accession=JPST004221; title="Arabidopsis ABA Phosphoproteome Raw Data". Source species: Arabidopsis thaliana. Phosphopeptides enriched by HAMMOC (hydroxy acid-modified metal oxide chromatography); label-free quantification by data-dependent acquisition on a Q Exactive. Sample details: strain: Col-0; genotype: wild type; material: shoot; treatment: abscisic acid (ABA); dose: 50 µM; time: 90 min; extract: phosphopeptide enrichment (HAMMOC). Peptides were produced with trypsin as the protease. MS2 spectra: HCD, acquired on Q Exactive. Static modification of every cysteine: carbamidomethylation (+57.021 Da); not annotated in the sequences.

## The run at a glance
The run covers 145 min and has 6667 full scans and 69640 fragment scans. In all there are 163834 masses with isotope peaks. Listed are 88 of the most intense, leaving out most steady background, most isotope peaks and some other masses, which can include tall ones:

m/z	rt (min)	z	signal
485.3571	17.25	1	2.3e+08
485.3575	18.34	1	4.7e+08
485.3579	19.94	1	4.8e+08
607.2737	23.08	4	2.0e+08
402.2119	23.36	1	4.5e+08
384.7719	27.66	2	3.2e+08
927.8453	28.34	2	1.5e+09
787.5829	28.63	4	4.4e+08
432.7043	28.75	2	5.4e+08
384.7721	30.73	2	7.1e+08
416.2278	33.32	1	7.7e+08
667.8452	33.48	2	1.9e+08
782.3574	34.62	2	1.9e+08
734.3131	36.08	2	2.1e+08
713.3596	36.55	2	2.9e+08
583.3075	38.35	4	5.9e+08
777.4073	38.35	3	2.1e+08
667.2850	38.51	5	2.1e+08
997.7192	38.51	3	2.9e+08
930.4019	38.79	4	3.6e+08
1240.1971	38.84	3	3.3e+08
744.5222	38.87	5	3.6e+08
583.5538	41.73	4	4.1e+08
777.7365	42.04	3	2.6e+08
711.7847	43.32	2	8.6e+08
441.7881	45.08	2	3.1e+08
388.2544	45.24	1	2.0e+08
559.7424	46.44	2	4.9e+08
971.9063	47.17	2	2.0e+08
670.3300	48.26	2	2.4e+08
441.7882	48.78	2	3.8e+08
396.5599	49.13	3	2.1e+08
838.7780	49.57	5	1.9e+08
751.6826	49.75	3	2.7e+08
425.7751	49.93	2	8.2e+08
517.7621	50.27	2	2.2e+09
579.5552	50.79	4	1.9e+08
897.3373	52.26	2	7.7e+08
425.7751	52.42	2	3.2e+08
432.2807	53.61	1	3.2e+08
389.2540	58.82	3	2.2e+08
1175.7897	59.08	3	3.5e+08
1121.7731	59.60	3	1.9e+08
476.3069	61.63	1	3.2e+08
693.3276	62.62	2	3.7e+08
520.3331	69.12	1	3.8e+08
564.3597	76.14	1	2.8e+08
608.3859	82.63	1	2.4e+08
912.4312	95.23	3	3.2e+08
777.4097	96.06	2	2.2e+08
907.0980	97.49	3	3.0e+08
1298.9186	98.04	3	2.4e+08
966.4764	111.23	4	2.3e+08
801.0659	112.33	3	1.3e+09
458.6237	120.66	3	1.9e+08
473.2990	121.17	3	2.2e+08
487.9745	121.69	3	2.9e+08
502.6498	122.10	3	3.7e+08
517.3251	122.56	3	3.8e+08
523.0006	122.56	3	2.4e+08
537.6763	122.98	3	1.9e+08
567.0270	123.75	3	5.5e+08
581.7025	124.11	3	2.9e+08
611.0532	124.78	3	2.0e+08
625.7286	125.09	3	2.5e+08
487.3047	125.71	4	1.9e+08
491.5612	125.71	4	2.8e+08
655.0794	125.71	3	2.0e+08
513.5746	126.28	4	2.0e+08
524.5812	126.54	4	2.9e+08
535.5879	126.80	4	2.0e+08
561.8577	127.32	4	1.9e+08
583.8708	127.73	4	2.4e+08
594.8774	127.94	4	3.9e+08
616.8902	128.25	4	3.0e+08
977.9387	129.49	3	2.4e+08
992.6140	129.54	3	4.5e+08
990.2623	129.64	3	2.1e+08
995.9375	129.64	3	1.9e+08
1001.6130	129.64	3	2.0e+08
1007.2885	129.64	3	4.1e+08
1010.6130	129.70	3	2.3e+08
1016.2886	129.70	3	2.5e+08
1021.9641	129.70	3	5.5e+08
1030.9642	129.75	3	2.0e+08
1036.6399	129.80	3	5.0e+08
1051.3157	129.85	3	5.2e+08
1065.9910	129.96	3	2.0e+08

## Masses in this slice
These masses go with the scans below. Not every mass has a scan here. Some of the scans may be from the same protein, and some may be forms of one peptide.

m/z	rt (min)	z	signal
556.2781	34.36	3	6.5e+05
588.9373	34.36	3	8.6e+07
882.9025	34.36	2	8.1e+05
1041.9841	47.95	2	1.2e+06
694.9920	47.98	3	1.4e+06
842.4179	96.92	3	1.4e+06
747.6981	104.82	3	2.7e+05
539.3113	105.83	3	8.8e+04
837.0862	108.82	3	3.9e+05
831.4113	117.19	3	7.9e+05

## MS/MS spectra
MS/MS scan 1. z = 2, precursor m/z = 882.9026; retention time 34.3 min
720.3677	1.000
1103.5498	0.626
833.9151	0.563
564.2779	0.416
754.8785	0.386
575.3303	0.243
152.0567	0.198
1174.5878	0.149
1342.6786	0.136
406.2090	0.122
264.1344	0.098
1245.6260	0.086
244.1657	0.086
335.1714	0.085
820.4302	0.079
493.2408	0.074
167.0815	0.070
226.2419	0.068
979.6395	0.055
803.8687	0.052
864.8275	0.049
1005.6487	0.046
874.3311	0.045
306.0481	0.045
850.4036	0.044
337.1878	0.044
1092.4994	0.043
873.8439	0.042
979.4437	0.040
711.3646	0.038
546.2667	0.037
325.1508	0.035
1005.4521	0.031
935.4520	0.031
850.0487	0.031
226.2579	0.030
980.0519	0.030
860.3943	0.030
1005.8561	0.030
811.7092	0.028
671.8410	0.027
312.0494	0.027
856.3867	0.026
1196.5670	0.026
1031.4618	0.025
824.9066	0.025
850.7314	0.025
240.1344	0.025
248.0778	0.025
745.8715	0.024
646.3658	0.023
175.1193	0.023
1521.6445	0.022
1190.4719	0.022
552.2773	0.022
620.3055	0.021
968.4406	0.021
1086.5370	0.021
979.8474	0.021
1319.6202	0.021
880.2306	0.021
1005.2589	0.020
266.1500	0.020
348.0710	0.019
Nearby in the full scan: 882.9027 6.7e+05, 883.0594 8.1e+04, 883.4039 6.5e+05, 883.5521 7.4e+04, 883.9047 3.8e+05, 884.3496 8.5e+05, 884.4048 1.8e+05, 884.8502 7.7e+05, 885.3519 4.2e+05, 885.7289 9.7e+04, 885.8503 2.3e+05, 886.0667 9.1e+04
Match: SAS[+79.9663]PPAAPADSSAPPHPK
Chance of being right: 98%
Fragment ions: y2 (244.1657) | y5 (575.3303) | y6 (646.3658) | y8 (820.4302) | y9 (935.4520) | y11 (1103.5498) | y11^2 (552.2773) | y12 (1174.5878) | y13 (1245.6260) | y14 (1342.6786) | y14^2 (671.8410) | y15^2 (720.3677) | y16^2 (803.8687) | b13 (1190.4719) | b16 (1521.6445) | y15-H2O^2 (711.3646) | y16-H3PO4^2 (754.8785) | b4-H3PO4 (325.1508) | b6-H3PO4 (493.2408) | b7-H3PO4 (564.2779) | b13-H3PO4 (1092.4994) | p-H3PO4^2 (833.9151) | int(PAA) (240.1344) | int(PPA) (266.1500) | int(PPAA) (337.1878)

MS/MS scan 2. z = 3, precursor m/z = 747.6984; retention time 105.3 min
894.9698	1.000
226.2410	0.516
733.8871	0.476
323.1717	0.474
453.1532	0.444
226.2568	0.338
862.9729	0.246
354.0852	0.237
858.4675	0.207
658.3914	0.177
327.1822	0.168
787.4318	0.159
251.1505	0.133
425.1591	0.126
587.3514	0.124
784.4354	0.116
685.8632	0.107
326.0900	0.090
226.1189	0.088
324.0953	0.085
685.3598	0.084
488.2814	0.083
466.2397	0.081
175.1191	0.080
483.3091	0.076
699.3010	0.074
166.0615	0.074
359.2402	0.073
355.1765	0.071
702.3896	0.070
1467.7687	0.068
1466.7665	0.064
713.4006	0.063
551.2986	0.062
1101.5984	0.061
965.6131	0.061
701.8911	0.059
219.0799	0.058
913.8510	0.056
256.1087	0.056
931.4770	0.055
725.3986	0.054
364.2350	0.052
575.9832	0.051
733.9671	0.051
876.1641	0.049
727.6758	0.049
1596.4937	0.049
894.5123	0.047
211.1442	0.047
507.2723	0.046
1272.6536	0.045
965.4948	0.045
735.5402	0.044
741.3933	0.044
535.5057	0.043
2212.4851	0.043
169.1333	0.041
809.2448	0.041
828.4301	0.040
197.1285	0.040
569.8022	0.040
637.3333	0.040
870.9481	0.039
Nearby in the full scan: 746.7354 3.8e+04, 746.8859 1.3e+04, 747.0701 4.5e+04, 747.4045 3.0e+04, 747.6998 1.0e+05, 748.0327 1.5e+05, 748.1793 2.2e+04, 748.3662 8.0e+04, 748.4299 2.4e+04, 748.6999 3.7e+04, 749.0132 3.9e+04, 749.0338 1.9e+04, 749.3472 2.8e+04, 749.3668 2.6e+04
Match: S[+79.9663]WVPPQPPPVAM[+15.9949]AEAVEAIR
Chance of being right: 99%
Fragment ions: y1 (175.1191) | y3 (359.2402) | y4 (488.2814) | y5 (587.3514) | y6 (658.3914) | y7 (787.4318) | y8 (858.4675) | y12 (1272.6536) | y13^2 (685.3598) | y14 (1466.7665) | y14^2 (733.8871) | y17^2 (894.9698) | b2 (354.0852) | b3 (453.1532) | y14-CH4SO^2 (701.8911) | y17-CH4SO^2 (862.9729) | b2-H3PO4 (256.1087) | b3-H3PO4 (355.1765) | a2 (326.0900) | a3 (425.1591) | int(VP-CO) (169.1333) | int(VP) (197.1285) | int(AM[+15.9949]) (219.0799) | int(PQ) (226.1189) | int(PPQ) (323.1717) | y13^2 iso1 (685.8632) | y14-CH4SO^2 iso1 (702.3896) | y14 iso1 (1467.7687)

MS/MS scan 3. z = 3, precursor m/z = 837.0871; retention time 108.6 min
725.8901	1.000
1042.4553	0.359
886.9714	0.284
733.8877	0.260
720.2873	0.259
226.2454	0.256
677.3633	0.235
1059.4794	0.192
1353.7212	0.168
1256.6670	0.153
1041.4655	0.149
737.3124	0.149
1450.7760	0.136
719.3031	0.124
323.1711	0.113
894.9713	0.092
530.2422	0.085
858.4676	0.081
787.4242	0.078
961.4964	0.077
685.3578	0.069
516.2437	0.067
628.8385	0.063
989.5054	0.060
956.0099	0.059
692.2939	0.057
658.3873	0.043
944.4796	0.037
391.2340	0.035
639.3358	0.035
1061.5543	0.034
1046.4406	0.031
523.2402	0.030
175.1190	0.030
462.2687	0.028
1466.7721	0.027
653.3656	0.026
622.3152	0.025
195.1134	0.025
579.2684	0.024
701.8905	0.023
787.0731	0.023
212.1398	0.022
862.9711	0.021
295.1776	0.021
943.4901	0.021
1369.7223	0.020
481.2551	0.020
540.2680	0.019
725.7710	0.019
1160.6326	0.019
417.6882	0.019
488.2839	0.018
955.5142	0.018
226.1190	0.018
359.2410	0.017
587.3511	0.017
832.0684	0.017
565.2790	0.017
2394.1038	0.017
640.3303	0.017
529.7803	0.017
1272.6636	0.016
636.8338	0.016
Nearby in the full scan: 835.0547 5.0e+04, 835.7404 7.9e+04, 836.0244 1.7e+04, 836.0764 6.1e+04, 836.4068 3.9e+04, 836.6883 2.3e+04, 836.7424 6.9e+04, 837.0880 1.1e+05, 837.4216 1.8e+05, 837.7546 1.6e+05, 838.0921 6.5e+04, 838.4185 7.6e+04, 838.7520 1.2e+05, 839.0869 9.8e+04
Relative to scan 2, the neutral mass is about 268.17 Da heavier. The peaks in common include scan 2's y1, y3, y4, y5, y6, y7 and y8.
Match: QRS[+79.9663]WVPPQPPPVAMAEAVEAIR
Chance of being right: 99%
Fragment ions: y1 (175.1190) | y3 (359.2410) | y4 (488.2839) | y5 (587.3511) | y6 (658.3873) | y7 (787.4242) | y8 (858.4676) | y9 (989.5054) | y12 (1256.6670) | y12^2 (628.8385) | y13 (1353.7212) | y13^2 (677.3633) | y14 (1450.7760) | y14^2 (725.8901) | y17^2 (886.9714) | b5 (737.3124) | b6^2 (417.6882) | b8 (1059.4794) | b8^2 (530.2422) | b4-H3PO4 (540.2680) | b5-H3PO4 (639.3358) | b5-H2O (719.3031) | b5-NH3 (720.2873) | b8-H3PO4 (961.4964) | b8-H2O (1041.4655) | b8-NH3 (1042.4553) | b8-H3PO4^2 (481.2551) | b9-H3PO4^2 (529.7803) | int(PP) (195.1134) | int(PQ) (226.1190) | int(PPQ) (323.1711) | int(PPPV) (391.2340) | int(PPPVA) (462.2687)

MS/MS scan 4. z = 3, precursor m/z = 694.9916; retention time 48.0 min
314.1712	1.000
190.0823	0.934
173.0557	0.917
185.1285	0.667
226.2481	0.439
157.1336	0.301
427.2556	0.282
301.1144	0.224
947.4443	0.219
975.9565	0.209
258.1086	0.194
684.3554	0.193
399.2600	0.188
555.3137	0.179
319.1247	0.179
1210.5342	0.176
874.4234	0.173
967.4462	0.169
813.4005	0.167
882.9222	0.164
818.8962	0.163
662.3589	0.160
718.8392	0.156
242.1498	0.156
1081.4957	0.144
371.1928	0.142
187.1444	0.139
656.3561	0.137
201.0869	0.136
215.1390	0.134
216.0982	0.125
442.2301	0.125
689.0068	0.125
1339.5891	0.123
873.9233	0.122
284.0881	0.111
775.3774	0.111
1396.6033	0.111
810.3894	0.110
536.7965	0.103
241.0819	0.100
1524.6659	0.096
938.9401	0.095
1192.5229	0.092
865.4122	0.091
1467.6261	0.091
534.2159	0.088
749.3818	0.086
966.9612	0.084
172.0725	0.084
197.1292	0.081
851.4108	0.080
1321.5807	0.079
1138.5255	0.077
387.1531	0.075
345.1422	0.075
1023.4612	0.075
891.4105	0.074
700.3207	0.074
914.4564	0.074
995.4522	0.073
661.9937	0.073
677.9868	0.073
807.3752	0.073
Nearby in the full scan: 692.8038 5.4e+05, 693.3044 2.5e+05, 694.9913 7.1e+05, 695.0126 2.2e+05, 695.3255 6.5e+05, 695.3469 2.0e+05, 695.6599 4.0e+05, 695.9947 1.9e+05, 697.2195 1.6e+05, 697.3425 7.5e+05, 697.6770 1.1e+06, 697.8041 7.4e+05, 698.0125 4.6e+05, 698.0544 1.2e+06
Match: IAEIQEETEQQHISQEGN
Chance of being right: 99%
Fragment ions: y2 (190.0823) | y3 (319.1247) | y5 (534.2159) | b2 (185.1285) | b3 (314.1712) | b4 (427.2556) | b5 (555.3137) | b6 (684.3554) | b7 (813.4005) | b12^2 (718.8392) | b13^2 (775.3774) | b14^2 (818.8962) | b15^2 (882.9222) | b16^2 (947.4443) | b17^2 (975.9565) | y2-H2O (172.0725) | y2-NH3 (173.0557) | y3-H2O (301.1144) | b15-H2O^2 (873.9233) | b16-NH3^2 (938.9401) | b17-NH3^2 (967.4462) | a2 (157.1336) | a4 (399.2600) | int(AE) (201.0869) | int(SQ) (216.0982) | int(IQ) (242.1498) | int(QE) (258.1086) | int(SQE) (345.1422) | int(EIQ) (371.1928) | int(QEE) (387.1531) | int(AEIQ) (442.2301) | b15-H2O^2 iso1 (874.4234)

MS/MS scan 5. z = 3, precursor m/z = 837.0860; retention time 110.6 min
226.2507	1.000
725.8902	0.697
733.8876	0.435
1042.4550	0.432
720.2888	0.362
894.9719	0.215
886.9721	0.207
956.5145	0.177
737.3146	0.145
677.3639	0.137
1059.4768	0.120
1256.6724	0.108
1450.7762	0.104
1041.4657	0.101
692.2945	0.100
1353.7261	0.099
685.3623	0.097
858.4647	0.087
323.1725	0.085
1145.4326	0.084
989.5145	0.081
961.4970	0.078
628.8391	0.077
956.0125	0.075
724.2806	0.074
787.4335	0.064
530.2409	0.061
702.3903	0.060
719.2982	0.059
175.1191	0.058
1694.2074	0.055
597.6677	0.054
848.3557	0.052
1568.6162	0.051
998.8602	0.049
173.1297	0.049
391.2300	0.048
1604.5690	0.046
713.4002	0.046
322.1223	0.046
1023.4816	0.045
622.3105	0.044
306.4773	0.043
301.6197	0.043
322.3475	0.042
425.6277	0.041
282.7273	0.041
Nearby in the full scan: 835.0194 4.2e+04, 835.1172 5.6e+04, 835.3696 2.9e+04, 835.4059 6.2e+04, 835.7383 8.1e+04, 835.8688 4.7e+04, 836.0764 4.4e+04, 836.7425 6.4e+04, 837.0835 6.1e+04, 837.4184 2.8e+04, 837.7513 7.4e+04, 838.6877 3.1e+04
Same precursor as scan 3, but 2 min later. The peaks in common include scan 3's y9, y12, y12^2, y13, y13^2, y14, y14^2 and y17^2.
Match: QRS[+79.9663]WVPPQPPPVAMAEAVEAIR
Chance of being right: 90%
Fragment ions: y1 (175.1191) | y7 (787.4335) | y8 (858.4647) | y9 (989.5145) | y12 (1256.6724) | y12^2 (628.8391) | y13 (1353.7261) | y13^2 (677.3639) | y14 (1450.7762) | y14^2 (725.8902) | y17^2 (886.9721) | b5 (737.3146) | b8 (1059.4768) | b8^2 (530.2409) | b5-H2O (719.2982) | b5-NH3 (720.2888) | b8-H3PO4 (961.4970) | b8-H2O (1041.4657) | b8-NH3 (1042.4550) | int(PPQ) (323.1725)

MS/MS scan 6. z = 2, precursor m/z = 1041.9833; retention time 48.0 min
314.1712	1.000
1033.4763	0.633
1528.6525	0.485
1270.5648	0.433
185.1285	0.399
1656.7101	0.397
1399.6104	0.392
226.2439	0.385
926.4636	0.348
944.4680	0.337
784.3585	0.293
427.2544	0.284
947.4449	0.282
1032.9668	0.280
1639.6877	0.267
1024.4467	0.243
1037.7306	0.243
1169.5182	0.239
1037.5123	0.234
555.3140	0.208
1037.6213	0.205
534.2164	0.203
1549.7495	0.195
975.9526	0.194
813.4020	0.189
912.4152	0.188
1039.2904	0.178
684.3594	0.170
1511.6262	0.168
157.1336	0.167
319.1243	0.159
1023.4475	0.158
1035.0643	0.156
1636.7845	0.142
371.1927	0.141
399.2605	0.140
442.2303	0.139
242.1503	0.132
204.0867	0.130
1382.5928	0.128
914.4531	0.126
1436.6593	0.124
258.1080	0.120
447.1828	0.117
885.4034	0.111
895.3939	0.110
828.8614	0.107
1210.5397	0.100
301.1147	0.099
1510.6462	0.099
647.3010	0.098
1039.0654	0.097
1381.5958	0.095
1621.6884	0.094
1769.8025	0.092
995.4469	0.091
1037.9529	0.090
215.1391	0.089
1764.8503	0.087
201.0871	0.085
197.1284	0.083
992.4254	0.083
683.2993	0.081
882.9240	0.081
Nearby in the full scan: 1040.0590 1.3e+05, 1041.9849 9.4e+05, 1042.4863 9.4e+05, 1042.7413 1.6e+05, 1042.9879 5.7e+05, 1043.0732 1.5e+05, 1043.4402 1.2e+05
Same neutral mass as scan 4, at another charge and at about the same time. Shared peaks include that scan's b5, b6, b7, b15^2, b16^2, b17^2, y3 and y5.
Match: IAEIQEETEQQHISQEGN
Chance of being right: 99%
Fragment ions: y3 (319.1243) | y4 (447.1828) | y5 (534.2164) | y6 (647.3010) | y7 (784.3585) | y8 (912.4152) | y10 (1169.5182) | y11 (1270.5648) | y12 (1399.6104) | y13 (1528.6525) | y14 (1656.7101) | y14^2 (828.8614) | y15 (1769.8025) | y15^2 (885.4034) | b2 (185.1285) | b3 (314.1712) | b4 (427.2544) | b5 (555.3140) | b6 (684.3594) | b7 (813.4020) | b8 (914.4531) | b12 (1436.6593) | b13 (1549.7495) | b14 (1636.7845) | b15 (1764.8503) | b15^2 (882.9240) | b16^2 (947.4449) | b17^2 (975.9526) | y3-H2O (301.1147) | y8-NH3 (895.3939) | y9-NH3 (1023.4475) | y12-H2O (1381.5958) | y12-NH3 (1382.5928) | y13-H2O (1510.6462) | y13-NH3 (1511.6262) | y14-NH3 (1639.6877) | a2 (157.1336) | a4 (399.2605) | p-H2O^2 (1032.9668) | p-NH3^2 (1033.4763) | int(AE) (201.0871) | int(IQ) (242.1503) | int(QE) (258.1080) | int(EIQ) (371.1927) | int(AEIQ) (442.2303)

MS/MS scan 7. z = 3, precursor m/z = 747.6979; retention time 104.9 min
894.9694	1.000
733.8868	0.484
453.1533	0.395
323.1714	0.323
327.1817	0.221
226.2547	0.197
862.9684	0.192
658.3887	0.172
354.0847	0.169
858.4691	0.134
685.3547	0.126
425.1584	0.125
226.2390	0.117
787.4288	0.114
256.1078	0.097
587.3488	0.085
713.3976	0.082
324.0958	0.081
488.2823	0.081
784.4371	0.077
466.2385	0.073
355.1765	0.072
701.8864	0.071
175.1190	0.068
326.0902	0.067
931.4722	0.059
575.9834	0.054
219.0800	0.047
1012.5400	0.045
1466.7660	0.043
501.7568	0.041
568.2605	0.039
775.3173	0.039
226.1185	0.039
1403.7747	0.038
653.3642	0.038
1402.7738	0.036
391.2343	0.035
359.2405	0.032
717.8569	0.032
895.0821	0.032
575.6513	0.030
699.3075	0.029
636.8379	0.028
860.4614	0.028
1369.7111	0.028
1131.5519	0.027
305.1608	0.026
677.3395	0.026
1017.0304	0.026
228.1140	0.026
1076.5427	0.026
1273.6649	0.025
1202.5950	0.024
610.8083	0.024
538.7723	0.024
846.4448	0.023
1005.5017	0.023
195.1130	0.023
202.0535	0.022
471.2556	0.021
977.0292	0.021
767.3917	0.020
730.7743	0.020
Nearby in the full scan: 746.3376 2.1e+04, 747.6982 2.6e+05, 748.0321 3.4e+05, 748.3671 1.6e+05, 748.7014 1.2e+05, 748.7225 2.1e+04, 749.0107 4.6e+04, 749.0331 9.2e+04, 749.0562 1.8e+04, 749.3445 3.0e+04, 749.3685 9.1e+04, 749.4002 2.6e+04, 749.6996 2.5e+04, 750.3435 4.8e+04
The same precursor as scan 2 and at about the same time. Recurring here: scan 2's y5, y6, y7, y8, y13^2, y14, y14^2 and y17^2.
Match: S[+79.9663]WVPPQPPPVAM[+15.9949]AEAVEAIR
Chance of being right: 99%
Fragment ions: y1 (175.1190) | y3 (359.2405) | y4 (488.2823) | y5 (587.3488) | y6 (658.3887) | y7 (787.4288) | y8 (858.4691) | y9 (1005.5017) | y10 (1076.5427) | y10^2 (538.7723) | y12^2 (636.8379) | y13 (1369.7111) | y13^2 (685.3547) | y14 (1466.7660) | y14^2 (733.8868) | y16^2 (846.4448) | y17^2 (894.9694) | b2 (354.0847) | b3 (453.1533) | b6 (775.3173) | y4-NH3 (471.2556) | y10-CH4SO (1012.5400) | y13-CH4SO^2 (653.3642) | y14-CH4SO (1402.7738) | y14-CH4SO^2 (701.8864) | y17-CH4SO^2 (862.9684) | b2-H3PO4 (256.1078) | b3-H3PO4 (355.1765) | b6-H3PO4 (677.3395) | a2 (326.0902) | a3 (425.1584) | int(PP) (195.1130) | int(AM[+15.9949]) (219.0800) | int(PQ) (226.1185) | int(PPQ) (323.1714) | int(PPPV) (391.2343) | y14-CH4SO iso1 (1403.7747)

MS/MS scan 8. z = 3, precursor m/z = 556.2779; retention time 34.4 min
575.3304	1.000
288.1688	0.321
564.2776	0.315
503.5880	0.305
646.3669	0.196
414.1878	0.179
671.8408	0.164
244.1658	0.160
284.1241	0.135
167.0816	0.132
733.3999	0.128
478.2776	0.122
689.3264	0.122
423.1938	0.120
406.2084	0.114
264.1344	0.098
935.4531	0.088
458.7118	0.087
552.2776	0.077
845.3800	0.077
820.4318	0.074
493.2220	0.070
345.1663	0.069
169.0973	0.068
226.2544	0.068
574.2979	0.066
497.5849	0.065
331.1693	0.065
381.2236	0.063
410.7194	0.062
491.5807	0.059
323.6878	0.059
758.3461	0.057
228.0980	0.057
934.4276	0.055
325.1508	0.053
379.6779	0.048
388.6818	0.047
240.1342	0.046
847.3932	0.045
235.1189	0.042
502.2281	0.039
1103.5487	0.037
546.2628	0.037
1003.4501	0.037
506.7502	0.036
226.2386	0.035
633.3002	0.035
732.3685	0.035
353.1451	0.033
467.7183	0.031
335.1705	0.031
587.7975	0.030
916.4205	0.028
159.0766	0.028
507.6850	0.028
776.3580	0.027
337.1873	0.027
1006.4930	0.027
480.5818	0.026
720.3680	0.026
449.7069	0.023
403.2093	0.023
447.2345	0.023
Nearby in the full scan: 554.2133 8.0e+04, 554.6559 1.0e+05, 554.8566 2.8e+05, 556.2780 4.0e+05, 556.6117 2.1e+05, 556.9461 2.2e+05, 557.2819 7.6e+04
Compared with scan 1, this peptide measures about 97.98 Da lighter. Recurring here: that scan's y5, y6, y8, y9, y11, y11^2, y14^2 and y15^2.
Match: SAS[-18.0106]PPAAPADSSAPPHPK
Chance of being right: 70%
Runners-up: S[-18.0106]ASPPAAPADSSAPPHPK 20%
The fragments leave the site open.
Fragment ions (best match): y2 (244.1658) | y3 (381.2236) | y4 (478.2776) | y5 (575.3304) | y5^2 (288.1688) | y6 (646.3669) | y6^2 (323.6878) | y7 (733.3999) | y8 (820.4318) | y8^2 (410.7194) | y9 (935.4531) | y10 (1006.4930) | y11 (1103.5487) | y11^2 (552.2776) | y12^2 (587.7975) | y14^2 (671.8408) | y15^2 (720.3680) | y15^3 (480.5818) | y16^3 (503.5880) | b2 (159.0766) | b3 (228.0980) | b4 (325.1508) | b7 (564.2776) | b9 (732.3685) | b10 (847.3932) | b11 (934.4276) | b7-H2O (546.2628) | b11-H2O (916.4205) | b12-H2O (1003.4501) | int(S[-18.0106]P) (167.0816) | int(PA) (169.0973) | int(PH) (235.1189) | int(PAA) (240.1342) | int(S[-18.0106]PP) (264.1344) | int(PAD) (284.1241) | int(AS[-18.0106]PP) (335.1705) | int(PPAA) (337.1873) | int(APPH) (403.2093)

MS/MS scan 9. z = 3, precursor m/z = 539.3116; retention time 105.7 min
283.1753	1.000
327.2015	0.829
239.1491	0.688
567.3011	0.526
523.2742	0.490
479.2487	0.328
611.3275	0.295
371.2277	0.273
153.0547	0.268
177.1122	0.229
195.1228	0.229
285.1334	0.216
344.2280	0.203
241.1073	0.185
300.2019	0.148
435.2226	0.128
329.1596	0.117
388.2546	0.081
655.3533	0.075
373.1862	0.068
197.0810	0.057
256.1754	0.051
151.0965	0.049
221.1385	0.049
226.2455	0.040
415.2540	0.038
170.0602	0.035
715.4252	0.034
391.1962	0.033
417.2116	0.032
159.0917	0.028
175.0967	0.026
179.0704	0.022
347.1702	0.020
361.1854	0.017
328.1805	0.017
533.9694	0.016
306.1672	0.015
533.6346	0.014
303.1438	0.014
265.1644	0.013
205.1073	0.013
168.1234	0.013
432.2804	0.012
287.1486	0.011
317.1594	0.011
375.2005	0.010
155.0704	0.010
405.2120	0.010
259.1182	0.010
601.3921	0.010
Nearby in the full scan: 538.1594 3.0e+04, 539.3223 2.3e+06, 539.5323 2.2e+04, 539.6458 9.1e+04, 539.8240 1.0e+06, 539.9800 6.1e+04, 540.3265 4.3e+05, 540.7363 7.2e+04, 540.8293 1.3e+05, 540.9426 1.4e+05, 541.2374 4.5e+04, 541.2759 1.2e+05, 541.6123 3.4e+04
Match: WPAKSAQFVLDLLK
Chance of being right: 60%
Fragment ions: y5 (601.3921) | y13^2 (715.4252) | p-NH3^3 (533.6346) | immonium W (159.0917) | p-NH3^3 iso1 (533.9694)

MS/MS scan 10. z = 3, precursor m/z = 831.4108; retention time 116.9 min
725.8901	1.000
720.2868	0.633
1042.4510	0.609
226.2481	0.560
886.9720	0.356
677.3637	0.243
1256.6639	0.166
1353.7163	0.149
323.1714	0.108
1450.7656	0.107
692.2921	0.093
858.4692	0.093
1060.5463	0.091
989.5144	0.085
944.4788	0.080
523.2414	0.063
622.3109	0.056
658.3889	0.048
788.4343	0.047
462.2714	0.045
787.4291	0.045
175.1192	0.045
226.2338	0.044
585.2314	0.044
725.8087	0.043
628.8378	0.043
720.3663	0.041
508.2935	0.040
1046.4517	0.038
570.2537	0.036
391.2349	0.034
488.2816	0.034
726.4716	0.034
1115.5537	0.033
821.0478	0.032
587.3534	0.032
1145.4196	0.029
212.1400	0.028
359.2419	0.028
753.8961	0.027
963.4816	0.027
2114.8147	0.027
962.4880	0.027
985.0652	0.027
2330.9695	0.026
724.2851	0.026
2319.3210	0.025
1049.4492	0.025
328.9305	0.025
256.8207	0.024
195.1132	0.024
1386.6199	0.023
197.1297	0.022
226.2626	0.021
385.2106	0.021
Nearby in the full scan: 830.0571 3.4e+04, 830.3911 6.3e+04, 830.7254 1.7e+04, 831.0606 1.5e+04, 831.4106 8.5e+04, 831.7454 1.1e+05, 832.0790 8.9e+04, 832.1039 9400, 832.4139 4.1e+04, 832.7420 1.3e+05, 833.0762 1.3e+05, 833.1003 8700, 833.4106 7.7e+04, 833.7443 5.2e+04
Relative to scan 5, this peptide measures about 17.03 Da lighter. Recurring here: scan 5's y9, y12, y12^2, y13, y13^2, y14, y14^2 and y17^2. Moved by the same mass: that scan's b5 to 720.2868, b8 to 1042.4510.
Match: [-17.0265]-QRS[+79.9663]WVPPQPPPVAMAEAVEAIR
Chance of being right: 99%
Fragment ions: y1 (175.1192) | y3 (359.2419) | y4 (488.2816) | y5 (587.3534) | y6 (658.3889) | y7 (787.4291) | y8 (858.4692) | y9 (989.5144) | y10 (1060.5463) | y12 (1256.6639) | y12^2 (628.8378) | y13 (1353.7163) | y13^2 (677.3637) | y14 (1450.7656) | y14^2 (725.8901) | y17^2 (886.9720) | b5 (720.2868) | b8 (1042.4510) | b9^2 (570.2537) | y7-H2O^2 (385.2106) | b4-H3PO4 (523.2414) | b5-H3PO4 (622.3109) | b8-H3PO4 (944.4788) | a5 (692.2921) | int(PP) (195.1132) | int(VP) (197.1297) | int(PPQ) (323.1714) | int(PPPV) (391.2349) | int(PPPVA) (462.2714)

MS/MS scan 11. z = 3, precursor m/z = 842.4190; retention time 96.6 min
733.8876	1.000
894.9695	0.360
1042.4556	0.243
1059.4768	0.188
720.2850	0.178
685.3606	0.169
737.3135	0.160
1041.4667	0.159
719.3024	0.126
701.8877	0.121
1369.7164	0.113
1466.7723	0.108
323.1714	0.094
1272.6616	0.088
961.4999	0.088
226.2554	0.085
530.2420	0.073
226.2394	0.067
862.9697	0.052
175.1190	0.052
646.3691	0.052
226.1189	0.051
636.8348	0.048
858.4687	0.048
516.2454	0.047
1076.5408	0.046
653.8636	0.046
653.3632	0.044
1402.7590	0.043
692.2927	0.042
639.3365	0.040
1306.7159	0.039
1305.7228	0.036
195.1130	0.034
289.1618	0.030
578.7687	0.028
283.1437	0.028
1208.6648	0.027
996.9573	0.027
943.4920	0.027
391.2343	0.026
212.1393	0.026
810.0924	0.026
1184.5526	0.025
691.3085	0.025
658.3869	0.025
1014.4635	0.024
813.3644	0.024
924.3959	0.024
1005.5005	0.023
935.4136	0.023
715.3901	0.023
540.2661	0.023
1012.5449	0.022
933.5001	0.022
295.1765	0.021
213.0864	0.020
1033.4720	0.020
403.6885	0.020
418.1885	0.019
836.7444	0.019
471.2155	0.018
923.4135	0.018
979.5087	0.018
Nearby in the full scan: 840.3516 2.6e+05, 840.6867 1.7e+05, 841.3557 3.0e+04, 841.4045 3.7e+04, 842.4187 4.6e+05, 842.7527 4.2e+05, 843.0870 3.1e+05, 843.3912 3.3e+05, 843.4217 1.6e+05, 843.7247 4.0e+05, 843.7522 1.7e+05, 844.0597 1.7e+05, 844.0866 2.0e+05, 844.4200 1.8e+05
Against scan 3, the neutral mass is about 16.00 Da heavier. Shared peaks include that scan's b5, b8, b8^2, y1, y6 and y8. Shifted by that mass, divided by the ion's charge: scan 3's y9 to 1005.5005, y12 to 1272.6616, y12^2 to 636.8348, y13 to 1369.7164, y13^2 to 685.3606.
Match: QRS[+79.9663]WVPPQPPPVAM[+15.9949]AEAVEAIR
Chance of being right: 90%
Fragment ions: y1 (175.1190) | y6 (658.3869) | y8 (858.4687) | y9 (1005.5005) | y10 (1076.5408) | y12 (1272.6616) | y12^2 (636.8348) | y13 (1369.7164) | y13^2 (685.3606) | y14 (1466.7723) | y14^2 (733.8876) | y17^2 (894.9695) | b5 (737.3135) | b8 (1059.4768) | b8^2 (530.2420) | b9^2 (578.7687) | y10-CH4SO (1012.5449) | y12-CH4SO (1208.6648) | y13-CH4SO (1305.7228) | y13-CH4SO^2 (653.3632) | y14-CH4SO^2 (701.8877) | y17-CH4SO^2 (862.9697) | b4-H3PO4 (540.2661) | b5-H3PO4 (639.3365) | b5-H2O (719.3024) | b5-NH3 (720.2850) | b8-H3PO4 (961.4999) | b8-H2O (1041.4667) | b8-NH3 (1042.4556) | p-NH3^3 (836.7444) | int(PP) (195.1130) | int(PQ) (226.1189) | int(PPQ) (323.1714) | int(PPPV) (391.2343) | y13-CH4SO^2 iso1 (653.8636) | y13-CH4SO iso1 (1306.7159)

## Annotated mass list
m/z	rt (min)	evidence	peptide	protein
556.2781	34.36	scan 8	SAS[-18.0106]PPAAPADSSAPPHPK (site uncertain)	PEX14
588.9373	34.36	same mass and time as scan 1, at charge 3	SAS[+79.9663]PPAAPADSSAPPHPK	PEX14
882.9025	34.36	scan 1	SAS[+79.9663]PPAAPADSSAPPHPK	PEX14
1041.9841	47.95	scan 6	IAEIQEETEQQHISQEGN	PEX14
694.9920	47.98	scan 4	IAEIQEETEQQHISQEGN	PEX14
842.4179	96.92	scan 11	QRS[+79.9663]WVPPQPPPVAM[+15.9949]AEAVEAIR	PEX14
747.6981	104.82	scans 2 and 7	S[+79.9663]WVPPQPPPVAM[+15.9949]AEAVEAIR	PEX14
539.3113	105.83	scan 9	WPAKSAQFVLDLLK (uncertain)	RPL17A (or a close relative), if the peptide is right
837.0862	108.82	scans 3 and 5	QRS[+79.9663]WVPPQPPPVAMAEAVEAIR	PEX14
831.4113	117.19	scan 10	[-17.0265]-QRS[+79.9663]WVPPQPPPVAMAEAVEAIR	PEX14

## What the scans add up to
- Scans 1, 2, 3, 4, 5, 6, 7, 8, 10 and 11: 4 peptides of Peroxisomal membrane protein PEX14 (PEX14, Q9FXT6). These scans cover residues 310-327, 425-446 and 490-507 of its 507 residues.